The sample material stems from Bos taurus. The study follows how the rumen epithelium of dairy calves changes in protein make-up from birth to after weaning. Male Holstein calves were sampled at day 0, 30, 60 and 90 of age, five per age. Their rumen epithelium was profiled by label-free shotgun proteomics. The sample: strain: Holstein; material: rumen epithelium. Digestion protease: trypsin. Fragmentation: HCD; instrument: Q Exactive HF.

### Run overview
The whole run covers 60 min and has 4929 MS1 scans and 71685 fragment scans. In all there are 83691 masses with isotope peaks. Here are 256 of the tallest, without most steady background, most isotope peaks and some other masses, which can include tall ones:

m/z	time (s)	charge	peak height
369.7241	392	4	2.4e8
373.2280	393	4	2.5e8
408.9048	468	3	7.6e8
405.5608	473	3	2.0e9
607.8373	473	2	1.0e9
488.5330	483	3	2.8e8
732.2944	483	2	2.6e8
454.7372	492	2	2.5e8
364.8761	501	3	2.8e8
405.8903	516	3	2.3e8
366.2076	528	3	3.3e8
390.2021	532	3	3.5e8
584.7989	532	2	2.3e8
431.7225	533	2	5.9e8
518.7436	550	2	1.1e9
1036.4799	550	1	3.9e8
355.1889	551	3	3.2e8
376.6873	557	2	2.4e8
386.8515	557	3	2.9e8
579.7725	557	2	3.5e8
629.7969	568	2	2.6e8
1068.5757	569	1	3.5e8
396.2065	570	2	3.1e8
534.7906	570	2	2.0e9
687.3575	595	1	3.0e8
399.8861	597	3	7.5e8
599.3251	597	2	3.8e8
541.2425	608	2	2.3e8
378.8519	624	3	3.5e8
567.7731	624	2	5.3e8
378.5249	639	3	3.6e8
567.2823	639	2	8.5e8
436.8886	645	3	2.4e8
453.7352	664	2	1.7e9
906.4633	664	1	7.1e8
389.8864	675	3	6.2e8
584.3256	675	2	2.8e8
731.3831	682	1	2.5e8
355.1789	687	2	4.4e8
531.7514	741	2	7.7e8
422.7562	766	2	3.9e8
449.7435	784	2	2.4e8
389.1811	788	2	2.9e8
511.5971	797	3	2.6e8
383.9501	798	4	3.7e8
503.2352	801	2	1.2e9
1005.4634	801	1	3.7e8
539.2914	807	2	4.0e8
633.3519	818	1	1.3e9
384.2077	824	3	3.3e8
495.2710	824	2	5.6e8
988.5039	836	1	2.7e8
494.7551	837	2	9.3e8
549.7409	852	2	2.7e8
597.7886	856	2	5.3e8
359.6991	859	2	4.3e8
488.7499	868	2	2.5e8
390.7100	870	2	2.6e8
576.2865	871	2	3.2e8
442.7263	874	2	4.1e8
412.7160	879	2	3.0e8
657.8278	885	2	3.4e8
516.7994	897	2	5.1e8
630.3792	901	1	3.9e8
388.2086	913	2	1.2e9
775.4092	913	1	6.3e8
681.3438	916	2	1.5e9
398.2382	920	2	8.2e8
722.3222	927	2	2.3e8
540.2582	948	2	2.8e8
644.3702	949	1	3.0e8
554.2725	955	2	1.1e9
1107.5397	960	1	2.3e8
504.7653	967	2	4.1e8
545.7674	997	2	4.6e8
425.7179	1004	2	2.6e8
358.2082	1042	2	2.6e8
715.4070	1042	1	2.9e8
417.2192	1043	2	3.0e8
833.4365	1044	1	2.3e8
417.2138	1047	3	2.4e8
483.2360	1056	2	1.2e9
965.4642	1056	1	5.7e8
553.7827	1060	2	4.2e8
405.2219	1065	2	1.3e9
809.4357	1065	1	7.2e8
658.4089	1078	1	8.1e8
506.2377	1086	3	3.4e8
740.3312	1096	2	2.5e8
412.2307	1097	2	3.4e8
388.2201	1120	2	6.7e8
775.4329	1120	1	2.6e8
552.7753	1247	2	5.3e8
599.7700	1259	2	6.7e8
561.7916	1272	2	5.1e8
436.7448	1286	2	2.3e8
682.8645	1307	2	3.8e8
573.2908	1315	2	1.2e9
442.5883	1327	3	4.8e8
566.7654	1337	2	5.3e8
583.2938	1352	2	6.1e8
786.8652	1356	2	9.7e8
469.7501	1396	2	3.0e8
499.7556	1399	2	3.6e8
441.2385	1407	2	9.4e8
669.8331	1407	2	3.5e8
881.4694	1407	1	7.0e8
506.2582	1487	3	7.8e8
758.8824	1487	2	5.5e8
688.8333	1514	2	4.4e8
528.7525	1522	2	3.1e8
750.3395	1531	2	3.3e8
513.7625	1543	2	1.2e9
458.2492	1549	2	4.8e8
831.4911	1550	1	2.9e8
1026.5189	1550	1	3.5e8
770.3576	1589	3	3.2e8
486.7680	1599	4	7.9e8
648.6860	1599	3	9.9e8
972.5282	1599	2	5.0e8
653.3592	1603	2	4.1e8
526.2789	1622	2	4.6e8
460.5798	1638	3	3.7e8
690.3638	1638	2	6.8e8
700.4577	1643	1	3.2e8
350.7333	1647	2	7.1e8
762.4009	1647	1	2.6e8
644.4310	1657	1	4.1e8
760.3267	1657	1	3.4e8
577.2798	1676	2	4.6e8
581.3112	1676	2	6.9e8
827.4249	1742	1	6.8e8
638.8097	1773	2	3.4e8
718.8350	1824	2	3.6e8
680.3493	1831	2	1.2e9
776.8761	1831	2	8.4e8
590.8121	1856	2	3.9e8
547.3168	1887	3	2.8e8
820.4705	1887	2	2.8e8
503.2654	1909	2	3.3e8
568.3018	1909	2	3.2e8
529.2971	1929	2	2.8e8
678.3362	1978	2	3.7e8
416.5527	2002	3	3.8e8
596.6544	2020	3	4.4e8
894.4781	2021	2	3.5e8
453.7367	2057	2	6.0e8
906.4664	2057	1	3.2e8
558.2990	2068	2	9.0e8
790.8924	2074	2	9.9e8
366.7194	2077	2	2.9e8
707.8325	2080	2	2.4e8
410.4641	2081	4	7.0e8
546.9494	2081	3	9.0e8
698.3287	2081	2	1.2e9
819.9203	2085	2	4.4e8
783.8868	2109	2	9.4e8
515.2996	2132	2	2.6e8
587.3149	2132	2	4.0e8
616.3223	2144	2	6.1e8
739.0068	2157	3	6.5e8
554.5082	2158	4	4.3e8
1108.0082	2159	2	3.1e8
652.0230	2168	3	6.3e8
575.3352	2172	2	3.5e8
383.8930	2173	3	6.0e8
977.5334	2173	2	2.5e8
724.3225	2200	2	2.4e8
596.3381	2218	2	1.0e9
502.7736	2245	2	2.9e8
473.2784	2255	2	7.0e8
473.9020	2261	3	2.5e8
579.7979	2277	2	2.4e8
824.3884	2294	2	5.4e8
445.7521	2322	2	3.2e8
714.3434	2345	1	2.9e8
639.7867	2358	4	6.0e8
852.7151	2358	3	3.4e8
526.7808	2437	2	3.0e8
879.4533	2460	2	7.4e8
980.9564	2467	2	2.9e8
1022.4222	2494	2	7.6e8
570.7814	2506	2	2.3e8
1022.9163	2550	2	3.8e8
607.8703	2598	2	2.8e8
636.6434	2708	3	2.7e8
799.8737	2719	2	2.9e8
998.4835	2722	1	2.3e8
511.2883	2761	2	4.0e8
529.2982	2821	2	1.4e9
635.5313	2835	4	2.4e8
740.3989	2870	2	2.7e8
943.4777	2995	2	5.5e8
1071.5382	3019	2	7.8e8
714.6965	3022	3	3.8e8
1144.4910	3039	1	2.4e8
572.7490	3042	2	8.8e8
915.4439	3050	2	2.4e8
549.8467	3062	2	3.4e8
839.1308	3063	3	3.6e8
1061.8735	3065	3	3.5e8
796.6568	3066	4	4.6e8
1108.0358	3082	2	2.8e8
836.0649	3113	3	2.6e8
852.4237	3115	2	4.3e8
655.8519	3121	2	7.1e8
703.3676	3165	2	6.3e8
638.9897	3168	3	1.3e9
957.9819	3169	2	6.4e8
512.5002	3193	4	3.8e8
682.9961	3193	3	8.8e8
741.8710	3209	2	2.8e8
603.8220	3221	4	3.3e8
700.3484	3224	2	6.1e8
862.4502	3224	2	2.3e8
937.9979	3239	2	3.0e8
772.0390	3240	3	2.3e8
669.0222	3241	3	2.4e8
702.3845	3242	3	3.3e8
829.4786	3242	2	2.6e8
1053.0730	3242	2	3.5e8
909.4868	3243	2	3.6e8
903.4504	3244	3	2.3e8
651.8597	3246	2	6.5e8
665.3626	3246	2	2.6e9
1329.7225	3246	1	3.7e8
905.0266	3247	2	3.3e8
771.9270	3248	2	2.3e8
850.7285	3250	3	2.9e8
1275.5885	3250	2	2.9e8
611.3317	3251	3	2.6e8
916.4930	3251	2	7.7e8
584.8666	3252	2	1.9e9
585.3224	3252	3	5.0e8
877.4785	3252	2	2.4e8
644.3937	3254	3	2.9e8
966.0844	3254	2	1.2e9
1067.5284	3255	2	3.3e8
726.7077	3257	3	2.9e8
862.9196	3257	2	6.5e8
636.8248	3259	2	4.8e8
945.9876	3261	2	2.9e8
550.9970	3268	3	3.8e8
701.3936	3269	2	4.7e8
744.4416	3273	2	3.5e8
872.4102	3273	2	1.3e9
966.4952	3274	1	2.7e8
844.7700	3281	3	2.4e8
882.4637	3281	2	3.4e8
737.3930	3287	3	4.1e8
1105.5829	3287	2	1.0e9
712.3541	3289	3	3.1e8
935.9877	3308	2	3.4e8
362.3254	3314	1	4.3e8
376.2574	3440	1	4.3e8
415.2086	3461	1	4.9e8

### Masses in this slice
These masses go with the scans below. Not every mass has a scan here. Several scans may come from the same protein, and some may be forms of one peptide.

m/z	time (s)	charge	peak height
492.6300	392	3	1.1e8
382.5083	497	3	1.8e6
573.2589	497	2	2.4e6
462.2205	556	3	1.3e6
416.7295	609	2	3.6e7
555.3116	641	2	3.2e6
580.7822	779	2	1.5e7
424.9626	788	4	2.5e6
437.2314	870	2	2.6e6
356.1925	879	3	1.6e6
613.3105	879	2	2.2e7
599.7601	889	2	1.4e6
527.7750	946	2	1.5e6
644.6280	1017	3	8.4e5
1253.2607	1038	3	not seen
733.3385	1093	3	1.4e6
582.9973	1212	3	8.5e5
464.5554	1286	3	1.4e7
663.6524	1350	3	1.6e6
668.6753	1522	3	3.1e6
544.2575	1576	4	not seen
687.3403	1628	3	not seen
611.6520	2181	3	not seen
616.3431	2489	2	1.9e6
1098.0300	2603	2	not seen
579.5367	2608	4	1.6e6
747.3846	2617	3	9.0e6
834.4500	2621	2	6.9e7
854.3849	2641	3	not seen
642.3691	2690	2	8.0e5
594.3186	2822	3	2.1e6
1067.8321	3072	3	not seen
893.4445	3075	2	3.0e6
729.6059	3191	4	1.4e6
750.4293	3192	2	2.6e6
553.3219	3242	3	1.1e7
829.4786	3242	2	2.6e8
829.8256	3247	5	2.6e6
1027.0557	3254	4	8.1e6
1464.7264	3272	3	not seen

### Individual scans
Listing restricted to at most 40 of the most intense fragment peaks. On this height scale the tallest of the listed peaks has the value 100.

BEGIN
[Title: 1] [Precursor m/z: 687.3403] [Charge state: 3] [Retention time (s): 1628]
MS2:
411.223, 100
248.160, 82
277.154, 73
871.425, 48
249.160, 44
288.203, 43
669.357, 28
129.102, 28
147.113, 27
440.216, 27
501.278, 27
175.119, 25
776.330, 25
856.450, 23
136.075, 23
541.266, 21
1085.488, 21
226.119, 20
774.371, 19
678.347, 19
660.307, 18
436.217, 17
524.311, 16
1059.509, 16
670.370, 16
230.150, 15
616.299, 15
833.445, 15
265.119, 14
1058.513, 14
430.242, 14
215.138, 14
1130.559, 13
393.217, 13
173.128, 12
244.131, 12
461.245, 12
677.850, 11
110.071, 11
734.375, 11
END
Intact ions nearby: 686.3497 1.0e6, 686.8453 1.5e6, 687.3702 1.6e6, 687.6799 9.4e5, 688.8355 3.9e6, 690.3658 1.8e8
Match: YIKDDVVLNEPSADAPASR - 90%
Source protein: a variant or close relative of Integral membrane protein 2B (ITM2B, Q3T0P7)
Fragment matches: Y immonium (136.075); y1 (175.119); a2 (249.160); b2 (277.154); y4 (430.242); y9++ (436.217); y5 (501.278); y6 (616.299); b12-H2O++ (678.347); b6 (734.375); y8 (774.371); b7 (833.445); y9 (871.425)

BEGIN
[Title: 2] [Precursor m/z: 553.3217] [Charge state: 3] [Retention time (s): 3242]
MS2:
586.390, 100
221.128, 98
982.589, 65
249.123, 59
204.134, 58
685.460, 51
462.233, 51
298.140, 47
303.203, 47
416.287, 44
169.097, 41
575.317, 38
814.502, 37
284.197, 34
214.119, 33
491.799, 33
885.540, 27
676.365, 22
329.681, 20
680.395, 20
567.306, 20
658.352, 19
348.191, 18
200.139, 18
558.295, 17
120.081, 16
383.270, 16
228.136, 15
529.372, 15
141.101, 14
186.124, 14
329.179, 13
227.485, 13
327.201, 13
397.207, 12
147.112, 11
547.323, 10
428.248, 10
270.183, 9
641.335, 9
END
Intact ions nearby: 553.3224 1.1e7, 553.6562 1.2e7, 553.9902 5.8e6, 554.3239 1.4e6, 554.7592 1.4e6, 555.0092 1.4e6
Match: TFVNITPAEVGILVGK - 99%
Source protein: Profilin-1 (PFN1, P02584)
Fragment matches: F immonium (120.081); int. PA-CO (141.101); y1 (147.112); int. PA (169.097); y2-H2O (186.124); int. NI-CO (200.139); y2 (204.134); int. VN (214.119); a2 (221.128); int. NI (228.136); b2 (249.123); int. VGI (270.183); int. GIL (284.197); int. PAE (298.140); y3 (303.203); int. VNI (327.201); int. NIT (329.179); b3 (348.191); int. PAEV (397.207); y4 (416.287); int. VNIT (428.248); b4 (462.233); y10++ (491.799); y5 (529.372); prec-H2O+++ (547.323); b5-NH3 (558.295); b5 (575.317); y6 (586.390); b6-H2O (658.352); b6 (676.365); y7 (685.460); y8 (814.502); y9 (885.540); y10 (982.589)

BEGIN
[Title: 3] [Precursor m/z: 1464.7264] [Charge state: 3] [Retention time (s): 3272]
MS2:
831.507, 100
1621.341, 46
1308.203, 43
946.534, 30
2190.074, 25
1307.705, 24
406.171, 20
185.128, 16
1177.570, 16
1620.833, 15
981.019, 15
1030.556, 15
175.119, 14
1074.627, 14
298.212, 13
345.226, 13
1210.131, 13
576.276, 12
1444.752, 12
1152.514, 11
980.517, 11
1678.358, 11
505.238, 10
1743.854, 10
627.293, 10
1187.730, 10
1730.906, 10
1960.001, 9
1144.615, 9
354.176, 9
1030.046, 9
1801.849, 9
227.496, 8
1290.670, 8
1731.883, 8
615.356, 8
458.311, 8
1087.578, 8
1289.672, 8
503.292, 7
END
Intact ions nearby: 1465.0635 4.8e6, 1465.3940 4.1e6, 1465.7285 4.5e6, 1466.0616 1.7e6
Match: LALYTAC[Carbamidomethyl]GGMNPQQC[Carbamidomethyl]LPVMLDVGTENEELLKDPLYIGLR - 90%
Source protein: Malic enzyme (ME1, A0A3Q1MWC7)
Fragment matches: y1 (175.119); b2 (185.128); b3 (298.212); y3 (345.226); int. PQQ (354.176); y4 (458.311); b6-H2O (615.356); int. PQQC[Carbamidomethyl]L (627.293); y7 (831.507); y8 (946.534); y17++ (980.517); y17++ isotope (981.019); y18++ (1030.046); y18++ isotope (1030.556); y9 (1074.627); y19++ (1087.578); b11 (1152.514); y10 (1187.730); y23++ (1307.705); y23++ isotope (1308.203); y28++ (1620.833); y28++ isotope (1621.341); y17 (1960.001)

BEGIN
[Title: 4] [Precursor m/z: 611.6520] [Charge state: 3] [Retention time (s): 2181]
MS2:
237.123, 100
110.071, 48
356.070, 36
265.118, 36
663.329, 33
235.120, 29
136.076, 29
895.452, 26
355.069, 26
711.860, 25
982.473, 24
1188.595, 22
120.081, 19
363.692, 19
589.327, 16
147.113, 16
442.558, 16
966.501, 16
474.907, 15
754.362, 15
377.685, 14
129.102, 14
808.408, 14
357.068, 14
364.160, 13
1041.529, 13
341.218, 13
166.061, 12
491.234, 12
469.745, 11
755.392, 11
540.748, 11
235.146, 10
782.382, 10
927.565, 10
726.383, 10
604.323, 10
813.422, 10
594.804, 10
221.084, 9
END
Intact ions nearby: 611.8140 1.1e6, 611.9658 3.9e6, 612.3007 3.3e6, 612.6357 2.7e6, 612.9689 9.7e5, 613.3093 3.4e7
Match: KGVTAC[Carbamidomethyl]HIALAAYLC[Carbamidomethyl]GK - 90%
Source protein: Thiosulfate sulfurtransferase (TST, P00586)
Fragment matches: H immonium (110.071); y1-H2O (129.102); Y immonium (136.076); y1 (147.113); y3 (364.160); b7++ (377.685); b9++ (469.745); b7 (754.362); y7 (782.382); y9 (966.501)

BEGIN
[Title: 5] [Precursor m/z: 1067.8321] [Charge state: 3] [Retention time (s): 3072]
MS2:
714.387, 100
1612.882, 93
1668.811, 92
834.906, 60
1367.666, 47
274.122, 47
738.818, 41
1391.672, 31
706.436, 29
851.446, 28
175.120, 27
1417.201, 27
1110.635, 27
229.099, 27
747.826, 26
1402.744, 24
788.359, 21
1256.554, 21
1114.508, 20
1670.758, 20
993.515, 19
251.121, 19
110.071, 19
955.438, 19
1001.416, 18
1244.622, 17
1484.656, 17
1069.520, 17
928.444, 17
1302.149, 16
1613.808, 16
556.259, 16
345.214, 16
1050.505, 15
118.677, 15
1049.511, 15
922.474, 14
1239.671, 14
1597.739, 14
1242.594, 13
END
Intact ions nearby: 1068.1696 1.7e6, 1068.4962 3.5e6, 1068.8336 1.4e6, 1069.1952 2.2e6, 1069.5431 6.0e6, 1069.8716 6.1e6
Match: unknown

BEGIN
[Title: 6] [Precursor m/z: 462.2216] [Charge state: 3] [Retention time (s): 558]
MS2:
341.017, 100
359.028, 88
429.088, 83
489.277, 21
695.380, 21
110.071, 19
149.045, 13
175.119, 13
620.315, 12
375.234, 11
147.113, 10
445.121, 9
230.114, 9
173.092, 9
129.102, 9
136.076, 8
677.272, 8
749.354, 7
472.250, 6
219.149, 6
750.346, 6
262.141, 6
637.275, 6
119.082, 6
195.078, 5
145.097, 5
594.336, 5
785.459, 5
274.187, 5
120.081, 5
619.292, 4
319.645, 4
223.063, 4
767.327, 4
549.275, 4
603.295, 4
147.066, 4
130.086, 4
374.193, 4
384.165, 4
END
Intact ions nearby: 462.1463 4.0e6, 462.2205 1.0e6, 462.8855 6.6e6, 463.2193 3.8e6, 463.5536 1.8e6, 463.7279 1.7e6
Match: VHHQTYEDIDK - 90%
Source protein: Small ribosomal subunit protein mS22 (MRPS22, P82649)
Fragment matches: H immonium (110.071); y1-H2O (129.102); y1-NH3 (130.086); Y immonium (136.076); y1 (147.113); y2 (262.141); b3 (374.193); b5 (603.295); y5 (619.292)

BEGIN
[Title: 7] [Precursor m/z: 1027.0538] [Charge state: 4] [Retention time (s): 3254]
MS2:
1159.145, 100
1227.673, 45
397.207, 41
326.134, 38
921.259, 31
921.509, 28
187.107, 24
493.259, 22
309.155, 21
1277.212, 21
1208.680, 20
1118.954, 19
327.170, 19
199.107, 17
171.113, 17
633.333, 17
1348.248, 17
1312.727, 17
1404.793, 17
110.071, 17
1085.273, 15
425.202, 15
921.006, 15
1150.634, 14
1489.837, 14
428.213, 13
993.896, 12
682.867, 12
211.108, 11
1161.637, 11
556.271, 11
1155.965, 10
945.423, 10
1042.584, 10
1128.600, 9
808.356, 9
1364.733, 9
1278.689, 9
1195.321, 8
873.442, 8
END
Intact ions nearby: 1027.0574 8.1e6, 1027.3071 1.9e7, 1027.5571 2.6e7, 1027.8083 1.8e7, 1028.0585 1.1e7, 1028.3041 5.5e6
Match: [Gln->pyro-Glu]-QVDVPTQTGAFGILAAHVPTLQVLRPGLVVVHAEDGTTSK - 90%
Source protein: ATP synthase F(1) complex subunit delta, mitochondrial (ATP5F1D, P05630)
Fragment matches: H immonium (110.071); int. GI (171.113); int. PT (199.107); b2 (211.108); b3 (326.134); a4 (397.207); b4 (425.202); int. PTQT (428.213); y5 (493.259); int. PTQTGA (556.271); y9 (945.423); y30+++ (1042.584); y32+++ (1085.273); y33+++ (1118.954); y22-NH3++ (1150.634); y22++ (1159.145); y34+++ (1161.637); y35+++ (1195.321); y23++ (1208.680); y36+++ (1227.673); y24++ (1277.212); y25++ (1312.727); y26++ (1348.248); y27++ (1404.793); y29++ (1489.837)

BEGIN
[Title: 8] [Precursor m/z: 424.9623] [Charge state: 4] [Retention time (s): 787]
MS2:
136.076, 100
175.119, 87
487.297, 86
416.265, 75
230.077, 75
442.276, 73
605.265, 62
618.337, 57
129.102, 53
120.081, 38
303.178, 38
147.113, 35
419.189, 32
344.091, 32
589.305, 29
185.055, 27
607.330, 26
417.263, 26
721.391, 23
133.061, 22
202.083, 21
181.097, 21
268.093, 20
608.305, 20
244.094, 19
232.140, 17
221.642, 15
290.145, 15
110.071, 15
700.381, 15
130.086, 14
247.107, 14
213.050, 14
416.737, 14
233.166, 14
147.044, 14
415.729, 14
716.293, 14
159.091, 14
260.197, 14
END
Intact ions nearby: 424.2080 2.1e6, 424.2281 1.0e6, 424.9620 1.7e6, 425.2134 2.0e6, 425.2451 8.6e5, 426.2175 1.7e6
Match: YQYEDKDGKQPLGR - 60%
Source protein: Aldo-keto reductase family 7 member A2 (AKR7A2, A0AAA9S338), if the peptide is right
Fragment matches: Y immonium (136.076); y1 (175.119); y4++ (221.642); y2 (232.140); b10+++ (419.189); y4 (442.276)

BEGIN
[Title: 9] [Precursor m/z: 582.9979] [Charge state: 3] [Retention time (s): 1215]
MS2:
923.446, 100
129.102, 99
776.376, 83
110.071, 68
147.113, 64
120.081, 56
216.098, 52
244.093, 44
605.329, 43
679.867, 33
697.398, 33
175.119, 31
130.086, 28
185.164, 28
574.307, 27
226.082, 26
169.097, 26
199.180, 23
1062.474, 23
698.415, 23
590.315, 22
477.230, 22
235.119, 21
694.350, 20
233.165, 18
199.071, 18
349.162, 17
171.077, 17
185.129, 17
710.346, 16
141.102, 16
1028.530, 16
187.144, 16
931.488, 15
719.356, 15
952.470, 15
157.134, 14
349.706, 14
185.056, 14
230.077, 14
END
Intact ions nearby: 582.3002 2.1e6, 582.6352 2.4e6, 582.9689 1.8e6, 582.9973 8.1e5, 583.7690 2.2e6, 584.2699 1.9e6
Match: IFKPAVQETKPPTYK - 60%
Source protein: Small ribosomal subunit protein mS22 (MRPS22, P82649), if the peptide is right
Fragment matches: F immonium (120.081); y1-H2O (129.102); y1-NH3 (130.086); y1 (147.113); a2 (233.165); y5 (605.329); y12++ (679.867)
Another precursor seems to contribute: NEFGEIQSDK (2+, m/z 583.77): b2 (244.093); y4 (477.230); y5 (590.315); y6 (719.356); y7 (776.376); y8 (923.446)

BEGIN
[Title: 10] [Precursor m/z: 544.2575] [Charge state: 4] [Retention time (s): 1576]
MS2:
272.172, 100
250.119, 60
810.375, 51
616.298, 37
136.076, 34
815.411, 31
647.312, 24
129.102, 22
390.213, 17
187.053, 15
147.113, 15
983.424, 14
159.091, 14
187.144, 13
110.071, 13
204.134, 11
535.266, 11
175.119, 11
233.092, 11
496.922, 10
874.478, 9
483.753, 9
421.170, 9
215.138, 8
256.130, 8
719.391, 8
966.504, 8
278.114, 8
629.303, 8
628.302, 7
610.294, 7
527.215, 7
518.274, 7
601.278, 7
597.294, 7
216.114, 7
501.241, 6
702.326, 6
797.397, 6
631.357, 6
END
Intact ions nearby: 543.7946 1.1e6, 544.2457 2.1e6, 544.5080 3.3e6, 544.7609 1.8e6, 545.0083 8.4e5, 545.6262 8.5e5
Match: unassigned

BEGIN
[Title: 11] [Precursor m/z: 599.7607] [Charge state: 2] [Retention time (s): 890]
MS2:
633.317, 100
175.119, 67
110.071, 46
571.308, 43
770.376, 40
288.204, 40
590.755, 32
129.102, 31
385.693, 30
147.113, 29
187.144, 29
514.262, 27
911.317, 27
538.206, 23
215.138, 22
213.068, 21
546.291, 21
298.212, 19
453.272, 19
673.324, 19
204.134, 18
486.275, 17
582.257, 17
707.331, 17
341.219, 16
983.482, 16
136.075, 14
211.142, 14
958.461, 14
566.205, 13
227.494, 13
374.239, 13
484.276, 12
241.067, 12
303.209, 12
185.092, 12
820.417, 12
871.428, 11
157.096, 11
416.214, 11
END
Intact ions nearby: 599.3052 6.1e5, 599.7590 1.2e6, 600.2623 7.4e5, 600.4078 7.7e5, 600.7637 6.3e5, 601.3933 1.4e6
Match: C[Pyro-carbamidomethyl]PSTHSEELR - 75%
Source protein: Glutamate--cysteine ligase regulatory subunit (GCLM, Q2T9Y6), if the peptide is right
Fragment matches: H immonium (110.071); int. PS-CO (157.096); y1 (175.119); int. PS (185.092); a2 (213.068); b2 (241.067); y2 (288.204); y6++ (385.693); a5 (538.206); y4 (546.291); b5 (566.205); prec-H2O++ (590.755); y5 (633.317); y6 (770.376); y7 (871.428); b8 (911.317); y8 (958.461)

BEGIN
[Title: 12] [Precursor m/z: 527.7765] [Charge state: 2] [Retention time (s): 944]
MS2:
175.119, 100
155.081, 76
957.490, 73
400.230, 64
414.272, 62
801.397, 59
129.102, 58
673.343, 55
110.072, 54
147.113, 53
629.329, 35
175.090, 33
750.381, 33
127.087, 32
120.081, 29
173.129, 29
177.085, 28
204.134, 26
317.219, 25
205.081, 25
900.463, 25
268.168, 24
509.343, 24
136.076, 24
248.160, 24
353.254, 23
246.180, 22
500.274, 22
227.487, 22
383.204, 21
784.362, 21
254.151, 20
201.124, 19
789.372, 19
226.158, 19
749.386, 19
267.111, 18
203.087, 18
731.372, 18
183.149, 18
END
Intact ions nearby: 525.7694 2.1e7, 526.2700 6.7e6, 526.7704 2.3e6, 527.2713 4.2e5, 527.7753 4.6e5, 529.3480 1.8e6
Match: PGVQC[Carbamidomethyl]IPQR - 99%
Source protein: E3 ubiquitin-protein ligase HUWE1 (HUWE1, A0AAA9SGA6)
Fragment matches: a2 (127.087); b2 (155.081); y1 (175.119); a3 (226.158); b3 (254.151); y3-NH3 (383.204); y3 (400.230); y5 (673.343); y6 (801.397); y7 (900.463); y8 (957.490)

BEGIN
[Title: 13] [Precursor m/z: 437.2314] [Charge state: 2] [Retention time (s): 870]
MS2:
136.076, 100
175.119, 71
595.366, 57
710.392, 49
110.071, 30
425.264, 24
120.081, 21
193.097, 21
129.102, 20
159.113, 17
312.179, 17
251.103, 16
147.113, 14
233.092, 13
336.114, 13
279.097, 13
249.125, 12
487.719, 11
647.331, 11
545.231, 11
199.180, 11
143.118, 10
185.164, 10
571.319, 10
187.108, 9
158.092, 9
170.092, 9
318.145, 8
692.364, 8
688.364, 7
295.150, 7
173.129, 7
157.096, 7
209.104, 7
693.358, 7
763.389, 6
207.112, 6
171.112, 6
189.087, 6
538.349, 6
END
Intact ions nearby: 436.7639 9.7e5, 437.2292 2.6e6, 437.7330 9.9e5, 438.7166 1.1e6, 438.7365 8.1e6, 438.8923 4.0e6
Match: YN[Deamidated]GLIHR - 99%
Source protein: Large ribosomal subunit protein eL28 (RPL28, Q3T0L7)
Fragment matches: H immonium (110.071); Y immonium (136.076); int. GL-CO (143.118); y1-NH3 (158.092); int. GL (171.112); y1 (175.119); a2 (251.103); b2 (279.097); y2-NH3 (295.150); y2 (312.179); b3 (336.114); y3 (425.264); y4 (538.349); y5 (595.366); y6-NH3 (693.358); y6 (710.392)

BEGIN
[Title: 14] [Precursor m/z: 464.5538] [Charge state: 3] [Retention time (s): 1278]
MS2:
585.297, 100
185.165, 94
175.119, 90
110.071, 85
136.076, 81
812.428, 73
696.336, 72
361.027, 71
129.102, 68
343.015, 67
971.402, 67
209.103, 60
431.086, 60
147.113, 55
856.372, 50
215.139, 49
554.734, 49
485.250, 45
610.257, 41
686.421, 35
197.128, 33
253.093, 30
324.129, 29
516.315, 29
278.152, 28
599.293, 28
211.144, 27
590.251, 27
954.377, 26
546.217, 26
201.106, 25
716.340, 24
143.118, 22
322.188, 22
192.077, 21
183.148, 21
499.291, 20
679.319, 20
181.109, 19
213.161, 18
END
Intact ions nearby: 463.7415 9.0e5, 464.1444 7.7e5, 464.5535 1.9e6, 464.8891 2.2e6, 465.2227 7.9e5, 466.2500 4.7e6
Match: LVAHDC[Carbamidomethyl]PNYFR - 99%
Source protein: Aldo-keto reductase family 7 member A2 (AKR7A2, A0AAA9S338)
Fragment matches: H immonium (110.071); Y immonium (136.076); y1 (175.119); int. AH-CO (181.109); a2 (185.165); int. AH (209.103); b2 (213.161); int. HD (253.093); y2 (322.188); int. AHD (324.129); y3 (485.250); y8-NH3++ (546.217); y8++ (554.734); y9++ (590.251); y4 (599.293); y5-NH3 (679.319); y6 (856.372); y7-NH3 (954.377); y7 (971.402)

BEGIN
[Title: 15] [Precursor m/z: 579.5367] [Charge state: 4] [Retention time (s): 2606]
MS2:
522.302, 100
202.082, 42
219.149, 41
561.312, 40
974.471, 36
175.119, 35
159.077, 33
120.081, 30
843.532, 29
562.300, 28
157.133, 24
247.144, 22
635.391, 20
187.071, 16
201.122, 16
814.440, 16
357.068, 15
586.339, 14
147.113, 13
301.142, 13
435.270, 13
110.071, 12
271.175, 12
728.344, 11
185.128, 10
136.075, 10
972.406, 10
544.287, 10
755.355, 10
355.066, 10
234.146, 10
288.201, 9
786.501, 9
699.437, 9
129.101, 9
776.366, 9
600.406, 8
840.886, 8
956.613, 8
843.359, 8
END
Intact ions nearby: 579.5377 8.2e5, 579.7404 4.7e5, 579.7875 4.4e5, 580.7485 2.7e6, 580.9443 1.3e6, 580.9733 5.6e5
Match: FVLQDGAHHMVDSNEISFIR - 90%
Source protein: Elongation factor G, mitochondrial (GFM1, A0AAA9TGR1)
Fragment matches: H immonium (110.071); F immonium (120.081); y1 (175.119); a2 (219.149); b2 (247.144); y2-NH3 (271.175); y2 (288.201); y3 (435.270); y4 (522.302); y5 (635.391); b14++ (776.366); b15++ (840.886)
Another precursor seems to contribute: SNLGSVVLQLK (2+, m/z 579.35): y1 (147.113); b2 (202.082); y5 (600.406); y7 (786.501); y8 (843.532); y9 (956.613)

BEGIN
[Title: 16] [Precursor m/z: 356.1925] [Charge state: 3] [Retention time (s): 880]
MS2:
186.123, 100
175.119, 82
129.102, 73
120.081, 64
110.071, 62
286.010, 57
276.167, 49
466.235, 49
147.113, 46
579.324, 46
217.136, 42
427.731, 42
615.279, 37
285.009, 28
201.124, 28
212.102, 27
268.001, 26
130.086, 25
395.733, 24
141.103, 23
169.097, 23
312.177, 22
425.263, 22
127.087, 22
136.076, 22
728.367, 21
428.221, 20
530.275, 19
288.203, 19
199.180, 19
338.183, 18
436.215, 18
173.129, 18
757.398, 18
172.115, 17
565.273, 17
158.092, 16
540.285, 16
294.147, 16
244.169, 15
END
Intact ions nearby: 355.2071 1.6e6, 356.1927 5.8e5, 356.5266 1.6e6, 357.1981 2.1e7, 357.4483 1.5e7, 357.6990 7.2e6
Match: none found

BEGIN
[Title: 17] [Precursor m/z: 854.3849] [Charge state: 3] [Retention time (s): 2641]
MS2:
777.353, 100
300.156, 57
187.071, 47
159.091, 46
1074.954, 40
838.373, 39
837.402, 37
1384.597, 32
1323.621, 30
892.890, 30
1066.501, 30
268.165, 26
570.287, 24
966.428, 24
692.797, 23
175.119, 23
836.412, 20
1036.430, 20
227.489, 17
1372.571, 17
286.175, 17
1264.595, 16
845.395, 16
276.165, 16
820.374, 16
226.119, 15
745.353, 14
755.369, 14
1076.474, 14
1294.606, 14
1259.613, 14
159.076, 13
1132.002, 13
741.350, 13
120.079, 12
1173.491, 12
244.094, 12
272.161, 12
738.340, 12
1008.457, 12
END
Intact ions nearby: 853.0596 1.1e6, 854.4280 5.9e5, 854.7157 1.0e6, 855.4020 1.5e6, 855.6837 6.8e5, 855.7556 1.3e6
Match: GELLGC[Carbamidomethyl]FGLTEPNHGSDPSGMETR - 90%
Source protein: Glutaryl-CoA dehydrogenase, mitochondrial (GCDH, Q2KHZ9)
Fragment matches: F immonium (120.079); a2 (159.076); y1 (175.119); b2 (187.071); a3 (272.161); y2 (276.165); b3 (300.156); y13++ (692.797); b7 (777.353); b17++ (892.890); y18++ (966.428); y10 (1036.430); y20++ (1074.954); y11 (1173.491); y13 (1384.597)

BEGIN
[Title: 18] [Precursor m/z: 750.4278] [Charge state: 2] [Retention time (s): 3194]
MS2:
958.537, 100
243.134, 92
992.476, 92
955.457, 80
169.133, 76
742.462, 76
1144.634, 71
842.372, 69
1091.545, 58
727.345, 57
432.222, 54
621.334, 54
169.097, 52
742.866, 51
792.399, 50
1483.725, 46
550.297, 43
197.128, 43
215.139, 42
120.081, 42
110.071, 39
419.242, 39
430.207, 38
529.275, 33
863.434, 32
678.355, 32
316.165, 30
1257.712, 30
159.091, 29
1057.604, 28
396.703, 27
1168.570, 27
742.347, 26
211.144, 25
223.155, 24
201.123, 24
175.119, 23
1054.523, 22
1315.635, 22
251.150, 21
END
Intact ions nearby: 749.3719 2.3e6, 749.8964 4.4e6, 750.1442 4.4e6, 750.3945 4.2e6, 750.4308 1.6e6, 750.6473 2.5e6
Match: IEISVSEPIIPFR - 99%
Source protein: Elongation factor-like GTPase 1 (EFL1, A0AAA9TE99)
Fragment matches: F immonium (120.081); y1 (175.119); a2 (215.139); b2 (243.134); y3 (419.242); y6 (742.462); y8 (958.537); y9 (1057.604); y10 (1144.634); y11 (1257.712)
Another precursor seems to contribute: HIADLAGNAEVILPVPAFNVINGGSHAGNK (4+, m/z 749.65): b2 (251.150); b5 (550.297); b6 (621.334); b7 (678.355); y8 (727.345); b8 (792.399); b9 (863.434); b10 (992.476); b11 (1091.545)

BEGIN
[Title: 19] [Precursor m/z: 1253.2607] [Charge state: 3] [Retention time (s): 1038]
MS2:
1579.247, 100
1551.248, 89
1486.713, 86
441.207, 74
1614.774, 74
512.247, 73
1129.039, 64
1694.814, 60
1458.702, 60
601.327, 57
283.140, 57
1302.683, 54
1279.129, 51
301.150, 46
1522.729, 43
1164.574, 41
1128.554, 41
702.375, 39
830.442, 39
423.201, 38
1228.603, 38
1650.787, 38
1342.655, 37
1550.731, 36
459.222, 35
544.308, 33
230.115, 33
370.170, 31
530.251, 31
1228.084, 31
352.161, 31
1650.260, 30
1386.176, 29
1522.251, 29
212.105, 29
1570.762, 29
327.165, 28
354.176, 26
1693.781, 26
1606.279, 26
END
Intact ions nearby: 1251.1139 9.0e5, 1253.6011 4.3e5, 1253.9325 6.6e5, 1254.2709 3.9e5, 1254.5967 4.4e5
Match: DENESPIPC[Carbamidomethyl]FLAGDHRANEQLGLTSM[Oxidation]HTLWFR - 30%
Fragment matches: y19++ (1164.574); y21++ (1228.603)

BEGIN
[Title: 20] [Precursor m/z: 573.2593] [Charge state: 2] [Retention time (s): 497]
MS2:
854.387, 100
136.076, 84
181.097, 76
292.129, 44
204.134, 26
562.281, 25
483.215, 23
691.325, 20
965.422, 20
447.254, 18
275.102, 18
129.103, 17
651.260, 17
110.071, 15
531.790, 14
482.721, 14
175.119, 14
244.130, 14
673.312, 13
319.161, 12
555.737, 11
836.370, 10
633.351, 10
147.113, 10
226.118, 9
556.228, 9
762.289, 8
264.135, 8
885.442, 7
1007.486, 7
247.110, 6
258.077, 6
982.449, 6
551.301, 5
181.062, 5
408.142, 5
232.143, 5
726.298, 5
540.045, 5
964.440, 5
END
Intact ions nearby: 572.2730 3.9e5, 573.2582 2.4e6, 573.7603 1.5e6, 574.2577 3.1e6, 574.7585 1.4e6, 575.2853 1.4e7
Match: YQYEDKDGK - 99%
Source protein: Aldo-keto reductase family 7 member A2 (AKR7A2, A0AAA9S338)
Fragment matches: y1-H2O (129.103); Y immonium (136.076); y1 (147.113); y2 (204.134); int. DK (244.130); a2 (264.135); b2-NH3 (275.102); b2 (292.129); y3 (319.161); int. YED (408.142); y4 (447.254); y8-H2O++ (482.721); y8-NH3++ (483.215); y5 (562.281); y6-H2O (673.312); y6 (691.325); y7-H2O (836.370); y7 (854.387); y8-H2O (964.440); y8-NH3 (965.422); y8 (982.449)

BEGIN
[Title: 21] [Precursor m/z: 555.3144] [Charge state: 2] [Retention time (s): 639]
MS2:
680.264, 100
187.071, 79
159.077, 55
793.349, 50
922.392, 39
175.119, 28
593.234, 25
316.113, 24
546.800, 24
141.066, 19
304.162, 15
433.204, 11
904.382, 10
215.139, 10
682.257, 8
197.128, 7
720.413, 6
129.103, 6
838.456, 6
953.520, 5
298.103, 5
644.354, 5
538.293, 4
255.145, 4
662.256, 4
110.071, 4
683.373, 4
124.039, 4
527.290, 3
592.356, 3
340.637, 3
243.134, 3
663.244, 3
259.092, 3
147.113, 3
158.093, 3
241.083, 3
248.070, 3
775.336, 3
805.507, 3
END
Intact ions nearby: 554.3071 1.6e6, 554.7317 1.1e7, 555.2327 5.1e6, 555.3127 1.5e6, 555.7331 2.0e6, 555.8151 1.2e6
Match: RYNYLKPR - 90%
Source protein: ATP synthase F(0) complex subunit e, mitochondrial (ATP5ME, Q00361)
Fragment matches: y1-NH3 (158.093); y1 (175.119); y2-NH3 (255.145); prec-NH3++ (546.800); b6 (838.456); y7 (953.520)
Another precursor seems to contribute: GEELSC[Carbamidomethyl]EER (2+, m/z 554.73): b2 (187.071); y2 (304.162); b3 (316.113); y3 (433.204); y4 (593.234); y5 (680.264); y6 (793.349); y7 (922.392)

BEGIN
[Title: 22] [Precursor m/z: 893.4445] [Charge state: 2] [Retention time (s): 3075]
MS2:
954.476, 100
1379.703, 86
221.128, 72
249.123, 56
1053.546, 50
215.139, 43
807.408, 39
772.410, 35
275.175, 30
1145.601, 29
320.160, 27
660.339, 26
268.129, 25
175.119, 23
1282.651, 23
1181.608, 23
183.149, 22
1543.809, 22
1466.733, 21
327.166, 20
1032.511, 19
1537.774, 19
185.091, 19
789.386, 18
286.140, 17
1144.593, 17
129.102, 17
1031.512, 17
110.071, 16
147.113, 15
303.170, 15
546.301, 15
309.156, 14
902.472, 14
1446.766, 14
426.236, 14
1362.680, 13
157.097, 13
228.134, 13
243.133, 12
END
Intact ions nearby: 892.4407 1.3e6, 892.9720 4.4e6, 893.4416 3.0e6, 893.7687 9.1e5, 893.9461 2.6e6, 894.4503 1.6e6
Match: TFASPTQVFFNSANVR - 99%
Source protein: ATP synthase F(1) complex subunit delta, mitochondrial (ATP5F1D, P05630)
Fragment matches: int. SP-CO (157.097); y1 (175.119); int. SP (185.091); a2 (221.128); int. QV (228.134); b2 (249.123); int. SPT-H2O (268.129); int. SPT (286.140); int. PTQ-H2O (309.156); b3 (320.160); int. PTQ (327.166); int. PTQV (426.236); y5 (546.301); y6 (660.339); y7 (807.408); y8 (954.476); y9 (1053.546); y10 (1181.608); y11 (1282.651); y12-NH3 (1362.680); y12 (1379.703); y13 (1466.733); y14 (1537.774)

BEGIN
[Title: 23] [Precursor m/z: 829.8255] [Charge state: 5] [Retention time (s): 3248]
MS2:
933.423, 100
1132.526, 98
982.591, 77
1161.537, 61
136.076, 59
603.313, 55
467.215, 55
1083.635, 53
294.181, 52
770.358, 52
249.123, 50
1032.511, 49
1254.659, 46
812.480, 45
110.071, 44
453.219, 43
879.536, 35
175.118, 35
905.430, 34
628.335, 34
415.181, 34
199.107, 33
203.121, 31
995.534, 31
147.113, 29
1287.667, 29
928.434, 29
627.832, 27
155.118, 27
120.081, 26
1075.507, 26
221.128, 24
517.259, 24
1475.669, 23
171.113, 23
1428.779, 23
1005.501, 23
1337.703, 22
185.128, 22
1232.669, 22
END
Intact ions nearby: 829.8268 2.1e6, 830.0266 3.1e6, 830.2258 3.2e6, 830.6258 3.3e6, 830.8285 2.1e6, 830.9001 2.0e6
Match: VMDRPGNYVEPTIVTGLDHDASIVHTETFAPILYVFK - 90%
Source protein: Alpha-aminoadipic semialdehyde dehydrogenase (ALDH7A1, Q2KJC9)
Fragment matches: H immonium (110.071); F immonium (120.081); Y immonium (136.076); y1 (147.113); int. GL (171.113); int. PT (199.107); a2 (203.121); int. TF-CO (221.128); int. TF (249.123); y2 (294.181); b8++ (467.215); b7 (770.358); y7 (879.536); a8 (905.430); b8 (933.423); y27+++ (995.534); b21-NH3++ (1132.526); b10 (1161.537); y23++ (1287.667); y12 (1428.779)

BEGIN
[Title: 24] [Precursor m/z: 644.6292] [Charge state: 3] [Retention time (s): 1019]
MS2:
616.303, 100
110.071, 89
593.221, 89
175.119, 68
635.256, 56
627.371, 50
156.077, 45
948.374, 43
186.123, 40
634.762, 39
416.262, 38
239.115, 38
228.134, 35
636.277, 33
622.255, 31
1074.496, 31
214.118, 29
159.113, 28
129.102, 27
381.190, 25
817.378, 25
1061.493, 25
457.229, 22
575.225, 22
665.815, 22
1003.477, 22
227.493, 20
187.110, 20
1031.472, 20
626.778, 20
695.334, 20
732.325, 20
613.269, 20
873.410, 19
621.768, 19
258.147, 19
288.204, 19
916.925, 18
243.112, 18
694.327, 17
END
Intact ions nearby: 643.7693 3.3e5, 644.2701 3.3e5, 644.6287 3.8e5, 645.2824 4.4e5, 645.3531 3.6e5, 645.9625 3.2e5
Match: VSSDNVADLHDKYSGSTH - 60%
Source protein: Proteasome subunit beta type-5 (PSMB5, Q32KL2), if the peptide is right
Fragment matches: H immonium (110.071); y1 (156.077); a2 (159.113); b2 (187.110); y2-H2O (239.115); int. HDK (381.190); y11-NH3++ (621.768); y12++ (665.815); y9 (1031.472)

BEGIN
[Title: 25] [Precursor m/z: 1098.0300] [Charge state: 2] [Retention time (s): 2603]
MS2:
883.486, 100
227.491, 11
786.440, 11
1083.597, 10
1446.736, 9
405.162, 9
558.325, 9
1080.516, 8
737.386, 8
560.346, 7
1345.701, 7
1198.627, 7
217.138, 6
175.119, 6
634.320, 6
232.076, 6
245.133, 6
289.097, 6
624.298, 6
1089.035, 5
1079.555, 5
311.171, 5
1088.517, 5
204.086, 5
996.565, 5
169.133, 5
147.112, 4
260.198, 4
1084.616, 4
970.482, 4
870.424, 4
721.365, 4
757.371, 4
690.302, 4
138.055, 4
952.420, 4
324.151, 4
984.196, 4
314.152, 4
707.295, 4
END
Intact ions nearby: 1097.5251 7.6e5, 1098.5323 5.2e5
Match: LMC[Carbamidomethyl]AGSQTFDSLPPETQALK as its M+1 isotope - 98%
Source protein: Elongation factor-like GTPase 1 (EFL1, A0AAA9TE99)
Fragment matches: y1 (147.112); a2 (217.138); int. C[Carbamidomethyl]A (232.076); b2 (245.133); y2 (260.198); int. C[Carbamidomethyl]AG (289.097); b3 (405.162); y5 (560.346); int. PPETQA (624.298); y7 (786.440); y8 (883.486); y9 (996.565); y10 (1083.597); prec-H2O++ (1088.517); prec-NH3++ (1089.035); y11 (1198.627); y12 (1345.701); y13 (1446.736)

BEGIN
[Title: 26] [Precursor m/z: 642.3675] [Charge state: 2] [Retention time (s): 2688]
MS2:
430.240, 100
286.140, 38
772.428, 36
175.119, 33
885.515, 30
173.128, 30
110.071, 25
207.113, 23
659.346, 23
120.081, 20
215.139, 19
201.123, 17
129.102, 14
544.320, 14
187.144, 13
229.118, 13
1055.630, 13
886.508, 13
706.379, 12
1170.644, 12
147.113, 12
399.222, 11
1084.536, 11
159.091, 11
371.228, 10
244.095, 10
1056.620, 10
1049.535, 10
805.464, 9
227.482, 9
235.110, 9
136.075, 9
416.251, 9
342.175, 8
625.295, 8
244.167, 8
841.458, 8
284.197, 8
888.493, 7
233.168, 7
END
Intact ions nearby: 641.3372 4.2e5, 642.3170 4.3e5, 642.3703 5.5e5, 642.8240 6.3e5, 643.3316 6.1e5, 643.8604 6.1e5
Match: IDGLLIDQIQR - 99%
Source protein: Small ribosomal subunit protein mS22 (MRPS22, P82649)
Fragment matches: y1 (175.119); a2 (201.123); b2 (229.118); int. GLL (284.197); b3 (286.140); a4 (371.228); b4 (399.222); y4 (544.320); y5 (659.346); y6 (772.428); y7 (885.515); y10 (1170.644)

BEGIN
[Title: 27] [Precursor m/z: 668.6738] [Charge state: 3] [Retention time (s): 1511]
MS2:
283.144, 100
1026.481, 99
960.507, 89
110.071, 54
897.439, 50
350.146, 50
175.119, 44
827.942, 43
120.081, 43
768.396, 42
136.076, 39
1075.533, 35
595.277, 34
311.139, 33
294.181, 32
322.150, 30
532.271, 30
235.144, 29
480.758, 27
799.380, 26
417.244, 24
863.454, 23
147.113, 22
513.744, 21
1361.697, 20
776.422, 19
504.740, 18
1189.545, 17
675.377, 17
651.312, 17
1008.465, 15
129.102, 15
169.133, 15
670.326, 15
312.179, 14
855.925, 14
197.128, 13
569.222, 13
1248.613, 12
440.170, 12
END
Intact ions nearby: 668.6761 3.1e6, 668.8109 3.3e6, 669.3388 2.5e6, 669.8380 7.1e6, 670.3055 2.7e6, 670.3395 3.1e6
Match: [Delta:H(2)C(2)]-EGHPVTSEPSRPEPAIFK - 35%
Source protein: Thiosulfate sulfurtransferase (TST, P00586), if the peptide is right
Fragment matches: H immonium (110.071); F immonium (120.081); y1-H2O (129.102); y1 (147.113); y2 (294.181); a3 (322.150); b3 (350.146); b15++ (799.380); y15++ (827.942); b16++ (855.925)

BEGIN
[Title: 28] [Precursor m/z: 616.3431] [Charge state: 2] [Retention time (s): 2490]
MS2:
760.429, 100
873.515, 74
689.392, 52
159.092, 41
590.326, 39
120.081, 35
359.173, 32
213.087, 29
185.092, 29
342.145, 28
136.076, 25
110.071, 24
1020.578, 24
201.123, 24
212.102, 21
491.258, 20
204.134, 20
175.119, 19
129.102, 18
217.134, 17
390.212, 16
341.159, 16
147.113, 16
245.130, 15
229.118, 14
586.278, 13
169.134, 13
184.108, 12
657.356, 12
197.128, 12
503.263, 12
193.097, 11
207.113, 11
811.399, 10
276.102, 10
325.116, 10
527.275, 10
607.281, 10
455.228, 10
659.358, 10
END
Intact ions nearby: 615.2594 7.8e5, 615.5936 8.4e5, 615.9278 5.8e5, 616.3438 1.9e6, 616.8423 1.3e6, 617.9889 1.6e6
Match: NPFLAVVTTNR - 99%
Source protein: NADPH--cytochrome P450 reductase (POR, Q3SYT8)
Fragment matches: F immonium (120.081); y1 (175.119); a2 (184.108); int. VT (201.123); b2 (212.102); int. PF-CO (217.134); int. PF (245.130); b3-H2O (341.159); b3-NH3 (342.145); b3 (359.173); y3 (390.212); b4-NH3 (455.228); y4 (491.258); y5 (590.326); y6 (689.392); y7 (760.429); y8 (873.515); y9 (1020.578)

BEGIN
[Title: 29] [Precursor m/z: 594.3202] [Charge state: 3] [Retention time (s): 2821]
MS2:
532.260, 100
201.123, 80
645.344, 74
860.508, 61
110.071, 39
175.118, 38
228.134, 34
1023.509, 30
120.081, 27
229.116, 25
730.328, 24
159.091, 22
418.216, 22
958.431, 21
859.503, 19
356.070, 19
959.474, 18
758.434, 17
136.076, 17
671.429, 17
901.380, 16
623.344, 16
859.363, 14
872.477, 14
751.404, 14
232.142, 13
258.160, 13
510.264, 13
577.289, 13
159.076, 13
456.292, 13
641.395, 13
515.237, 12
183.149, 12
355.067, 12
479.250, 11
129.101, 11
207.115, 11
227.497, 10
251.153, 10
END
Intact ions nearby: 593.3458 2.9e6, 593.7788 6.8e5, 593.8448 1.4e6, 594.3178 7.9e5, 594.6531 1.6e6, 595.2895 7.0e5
Match: ASTLHLQTGNLLNWGR - 99%
Source protein: Glutamate--cysteine ligase regulatory subunit (GCLM, Q2T9Y6)
Fragment matches: H immonium (110.071); b2 (159.076); W immonium (159.091); y1 (175.118); int. NL (228.134); y2 (232.142); y3 (418.216); b5 (510.264); y4-NH3 (515.237); y4 (532.260); b6 (623.344); y5 (645.344); b7 (751.404); y6 (758.434); y7 (872.477); b10 (1023.509)

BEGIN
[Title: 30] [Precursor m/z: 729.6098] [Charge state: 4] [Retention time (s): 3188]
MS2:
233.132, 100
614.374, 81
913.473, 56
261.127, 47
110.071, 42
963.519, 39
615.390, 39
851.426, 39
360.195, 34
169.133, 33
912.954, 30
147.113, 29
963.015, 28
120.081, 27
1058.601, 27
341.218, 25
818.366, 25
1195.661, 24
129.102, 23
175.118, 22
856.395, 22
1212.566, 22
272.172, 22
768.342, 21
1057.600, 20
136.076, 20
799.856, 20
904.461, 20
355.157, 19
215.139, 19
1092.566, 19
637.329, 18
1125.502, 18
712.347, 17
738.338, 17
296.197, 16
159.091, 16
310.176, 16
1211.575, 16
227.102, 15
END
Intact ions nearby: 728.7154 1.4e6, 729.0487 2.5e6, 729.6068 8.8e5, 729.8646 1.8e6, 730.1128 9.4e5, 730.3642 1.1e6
Match: AIHIALDC[Carbamidomethyl]C[Carbamidomethyl]GLTGVPEQFLTDTC[Carbamidomethyl]PPK as its M+2 isotope - 25%
Source protein: CD9 antigen (CD9, P30932), if the peptide is right
Fragment matches: H immonium (110.071); F immonium (120.081); y1-H2O (129.102); y1 (147.113); y3 (341.218); y7 (818.366)

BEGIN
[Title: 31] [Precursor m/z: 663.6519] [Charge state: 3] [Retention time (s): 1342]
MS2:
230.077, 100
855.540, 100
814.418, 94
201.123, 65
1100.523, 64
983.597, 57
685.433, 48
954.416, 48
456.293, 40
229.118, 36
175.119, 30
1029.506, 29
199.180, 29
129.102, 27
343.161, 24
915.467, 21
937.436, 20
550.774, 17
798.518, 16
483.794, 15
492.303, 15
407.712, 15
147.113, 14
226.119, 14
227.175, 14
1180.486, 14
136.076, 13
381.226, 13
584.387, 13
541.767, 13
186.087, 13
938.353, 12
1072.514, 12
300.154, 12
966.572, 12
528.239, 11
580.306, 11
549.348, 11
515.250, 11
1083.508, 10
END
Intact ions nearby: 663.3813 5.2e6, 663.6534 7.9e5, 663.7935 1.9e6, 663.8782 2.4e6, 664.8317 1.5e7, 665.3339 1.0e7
Match: AASVVESC[Carbamidomethyl]INYQQGTPHK - 60%
Source protein: Latexin (LXN, Q0VCI7), if the peptide is right
Fragment matches: y1-H2O (129.102); Y immonium (136.076); y1 (147.113); y3 (381.226); y9-NH3++ (528.239); y9 (1072.514)

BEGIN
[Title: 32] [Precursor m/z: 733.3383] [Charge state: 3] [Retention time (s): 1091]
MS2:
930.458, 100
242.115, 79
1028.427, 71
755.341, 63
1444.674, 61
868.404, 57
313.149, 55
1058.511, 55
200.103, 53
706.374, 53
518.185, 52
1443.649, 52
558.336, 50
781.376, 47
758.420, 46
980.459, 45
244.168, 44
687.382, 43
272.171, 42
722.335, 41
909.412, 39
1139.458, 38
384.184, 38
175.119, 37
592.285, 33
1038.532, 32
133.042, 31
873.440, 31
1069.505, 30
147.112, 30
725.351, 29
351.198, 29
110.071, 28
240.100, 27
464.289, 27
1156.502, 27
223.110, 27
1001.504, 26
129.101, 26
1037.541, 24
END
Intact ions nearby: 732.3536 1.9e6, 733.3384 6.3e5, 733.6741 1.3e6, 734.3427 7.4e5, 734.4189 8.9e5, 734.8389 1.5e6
Match: [Acetyl]-AQAAAHYPGAC[Carbamidomethyl]GAGDAETGKPR - 99%
Source protein: GDP-mannose 4,6 dehydratase (GMDS, A0AAA9TUZ6)
Fragment matches: H immonium (110.071); C(cam) immonium (133.042); y1 (175.119); int. QA (200.103); b2 (242.115); y2 (272.171); b3 (313.149); b4 (384.184); y5 (558.336); b6 (592.285); y6 (687.382); y15++ (722.335); b7 (755.341); y7 (758.420); y8 (873.440); b9 (909.412); y9 (930.458); b10 (980.459); y10 (1001.504); y11 (1058.511); y15 (1443.649)

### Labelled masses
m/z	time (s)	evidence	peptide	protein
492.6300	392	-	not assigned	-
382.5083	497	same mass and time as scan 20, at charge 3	YQYEDKDGK	AKR7A2
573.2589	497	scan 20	YQYEDKDGK	AKR7A2
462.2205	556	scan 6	VHHQTYEDIDK	MRPS22
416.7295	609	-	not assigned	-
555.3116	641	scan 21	RYNYLKPR	ATP5ME
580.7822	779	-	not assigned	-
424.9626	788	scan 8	YQYEDKDGKQPLGR (uncertain)	AKR7A2, if the peptide is right
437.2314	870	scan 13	YN[Deamidated]GLIHR	RPL28
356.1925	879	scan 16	not assigned	-
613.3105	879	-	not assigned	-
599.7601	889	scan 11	C[Pyro-carbamidomethyl]PSTHSEELR (uncertain)	GCLM, if the peptide is right
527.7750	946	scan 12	PGVQC[Carbamidomethyl]IPQR	HUWE1
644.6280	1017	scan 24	VSSDNVADLHDKYSGSTH (uncertain)	PSMB5, if the peptide is right
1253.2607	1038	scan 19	DENESPIPC[Carbamidomethyl]FLAGDHRANEQLGLTSM[Oxidation]HTLWFR (only a guess)	-
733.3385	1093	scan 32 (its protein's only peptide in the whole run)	[Acetyl]-AQAAAHYPGAC[Carbamidomethyl]GAGDAETGKPR	GMDS (rests on one peptide)
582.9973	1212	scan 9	IFKPAVQETKPPTYK (uncertain)	MRPS22, if the peptide is right
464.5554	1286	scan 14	LVAHDC[Carbamidomethyl]PNYFR	AKR7A2
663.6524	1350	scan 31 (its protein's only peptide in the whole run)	AASVVESC[Carbamidomethyl]INYQQGTPHK (uncertain)	LXN, if the peptide is right (rests on one peptide)
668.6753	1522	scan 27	[Delta:H(2)C(2)]-EGHPVTSEPSRPEPAIFK (only a guess)	TST, if the peptide is right
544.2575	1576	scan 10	not assigned	-
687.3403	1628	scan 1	YIKDDVVLNEPSADAPASR	a variant or close relative of ITM2B
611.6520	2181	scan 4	KGVTAC[Carbamidomethyl]HIALAAYLC[Carbamidomethyl]GK	TST
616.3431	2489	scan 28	NPFLAVVTTNR	POR
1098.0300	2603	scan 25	LMC[Carbamidomethyl]AGSQTFDSLPPETQALK as its M+1 isotope	EFL1
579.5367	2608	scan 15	FVLQDGAHHMVDSNEISFIR	GFM1
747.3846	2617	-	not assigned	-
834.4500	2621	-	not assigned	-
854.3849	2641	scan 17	GELLGC[Carbamidomethyl]FGLTEPNHGSDPSGMETR	GCDH
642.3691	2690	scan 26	IDGLLIDQIQR	MRPS22
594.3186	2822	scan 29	ASTLHLQTGNLLNWGR	GCLM
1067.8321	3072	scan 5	not assigned	-
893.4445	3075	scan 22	TFASPTQVFFNSANVR	ATP5F1D
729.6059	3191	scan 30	AIHIALDC[Carbamidomethyl]C[Carbamidomethyl]GLTGVPEQFLTDTC[Carbamidomethyl]PPK as its M+2 isotope (only a guess)	CD9, if the peptide is right
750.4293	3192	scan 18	IEISVSEPIIPFR	EFL1
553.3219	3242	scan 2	TFVNITPAEVGILVGK	PFN1
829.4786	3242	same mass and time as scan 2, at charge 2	TFVNITPAEVGILVGK	PFN1
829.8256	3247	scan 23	VMDRPGNYVEPTIVTGLDHDASIVHTETFAPILYVFK	ALDH7A1
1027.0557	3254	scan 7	[Gln->pyro-Glu]-QVDVPTQTGAFGILAAHVPTLQVLRPGLVVVHAEDGTTSK	ATP5F1D
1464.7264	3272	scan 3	LALYTAC[Carbamidomethyl]GGMNPQQC[Carbamidomethyl]LPVMLDVGTENEELLKDPLYIGLR	ME1

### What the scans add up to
- Scans 6 and 26: 2 peptides of Small ribosomal subunit protein mS22 (MRPS22, P82649). These scans cover residues 244-254 and 280-290 of its 359 residues. Scan 9 may belong here too.
- Scans 7 and 22: 2 peptides of ATP synthase F(1) complex subunit delta, mitochondrial (ATP5F1D, P05630). These scans cover residues 41-96 of its 168 residues.
- Scans 14 and 20: 2 peptides of Aldo-keto reductase family 7 member A2 (AKR7A2, A0AAA9S338). These scans cover residues 356-364 and 468-478 of its 478 residues. Scan 8 may belong here too.
- Scans 18 and 25: 2 peptides of Elongation factor-like GTPase 1 (EFL1, A0AAA9TE99). These scans cover residues 377-396 and 681-693 of its 1129 residues.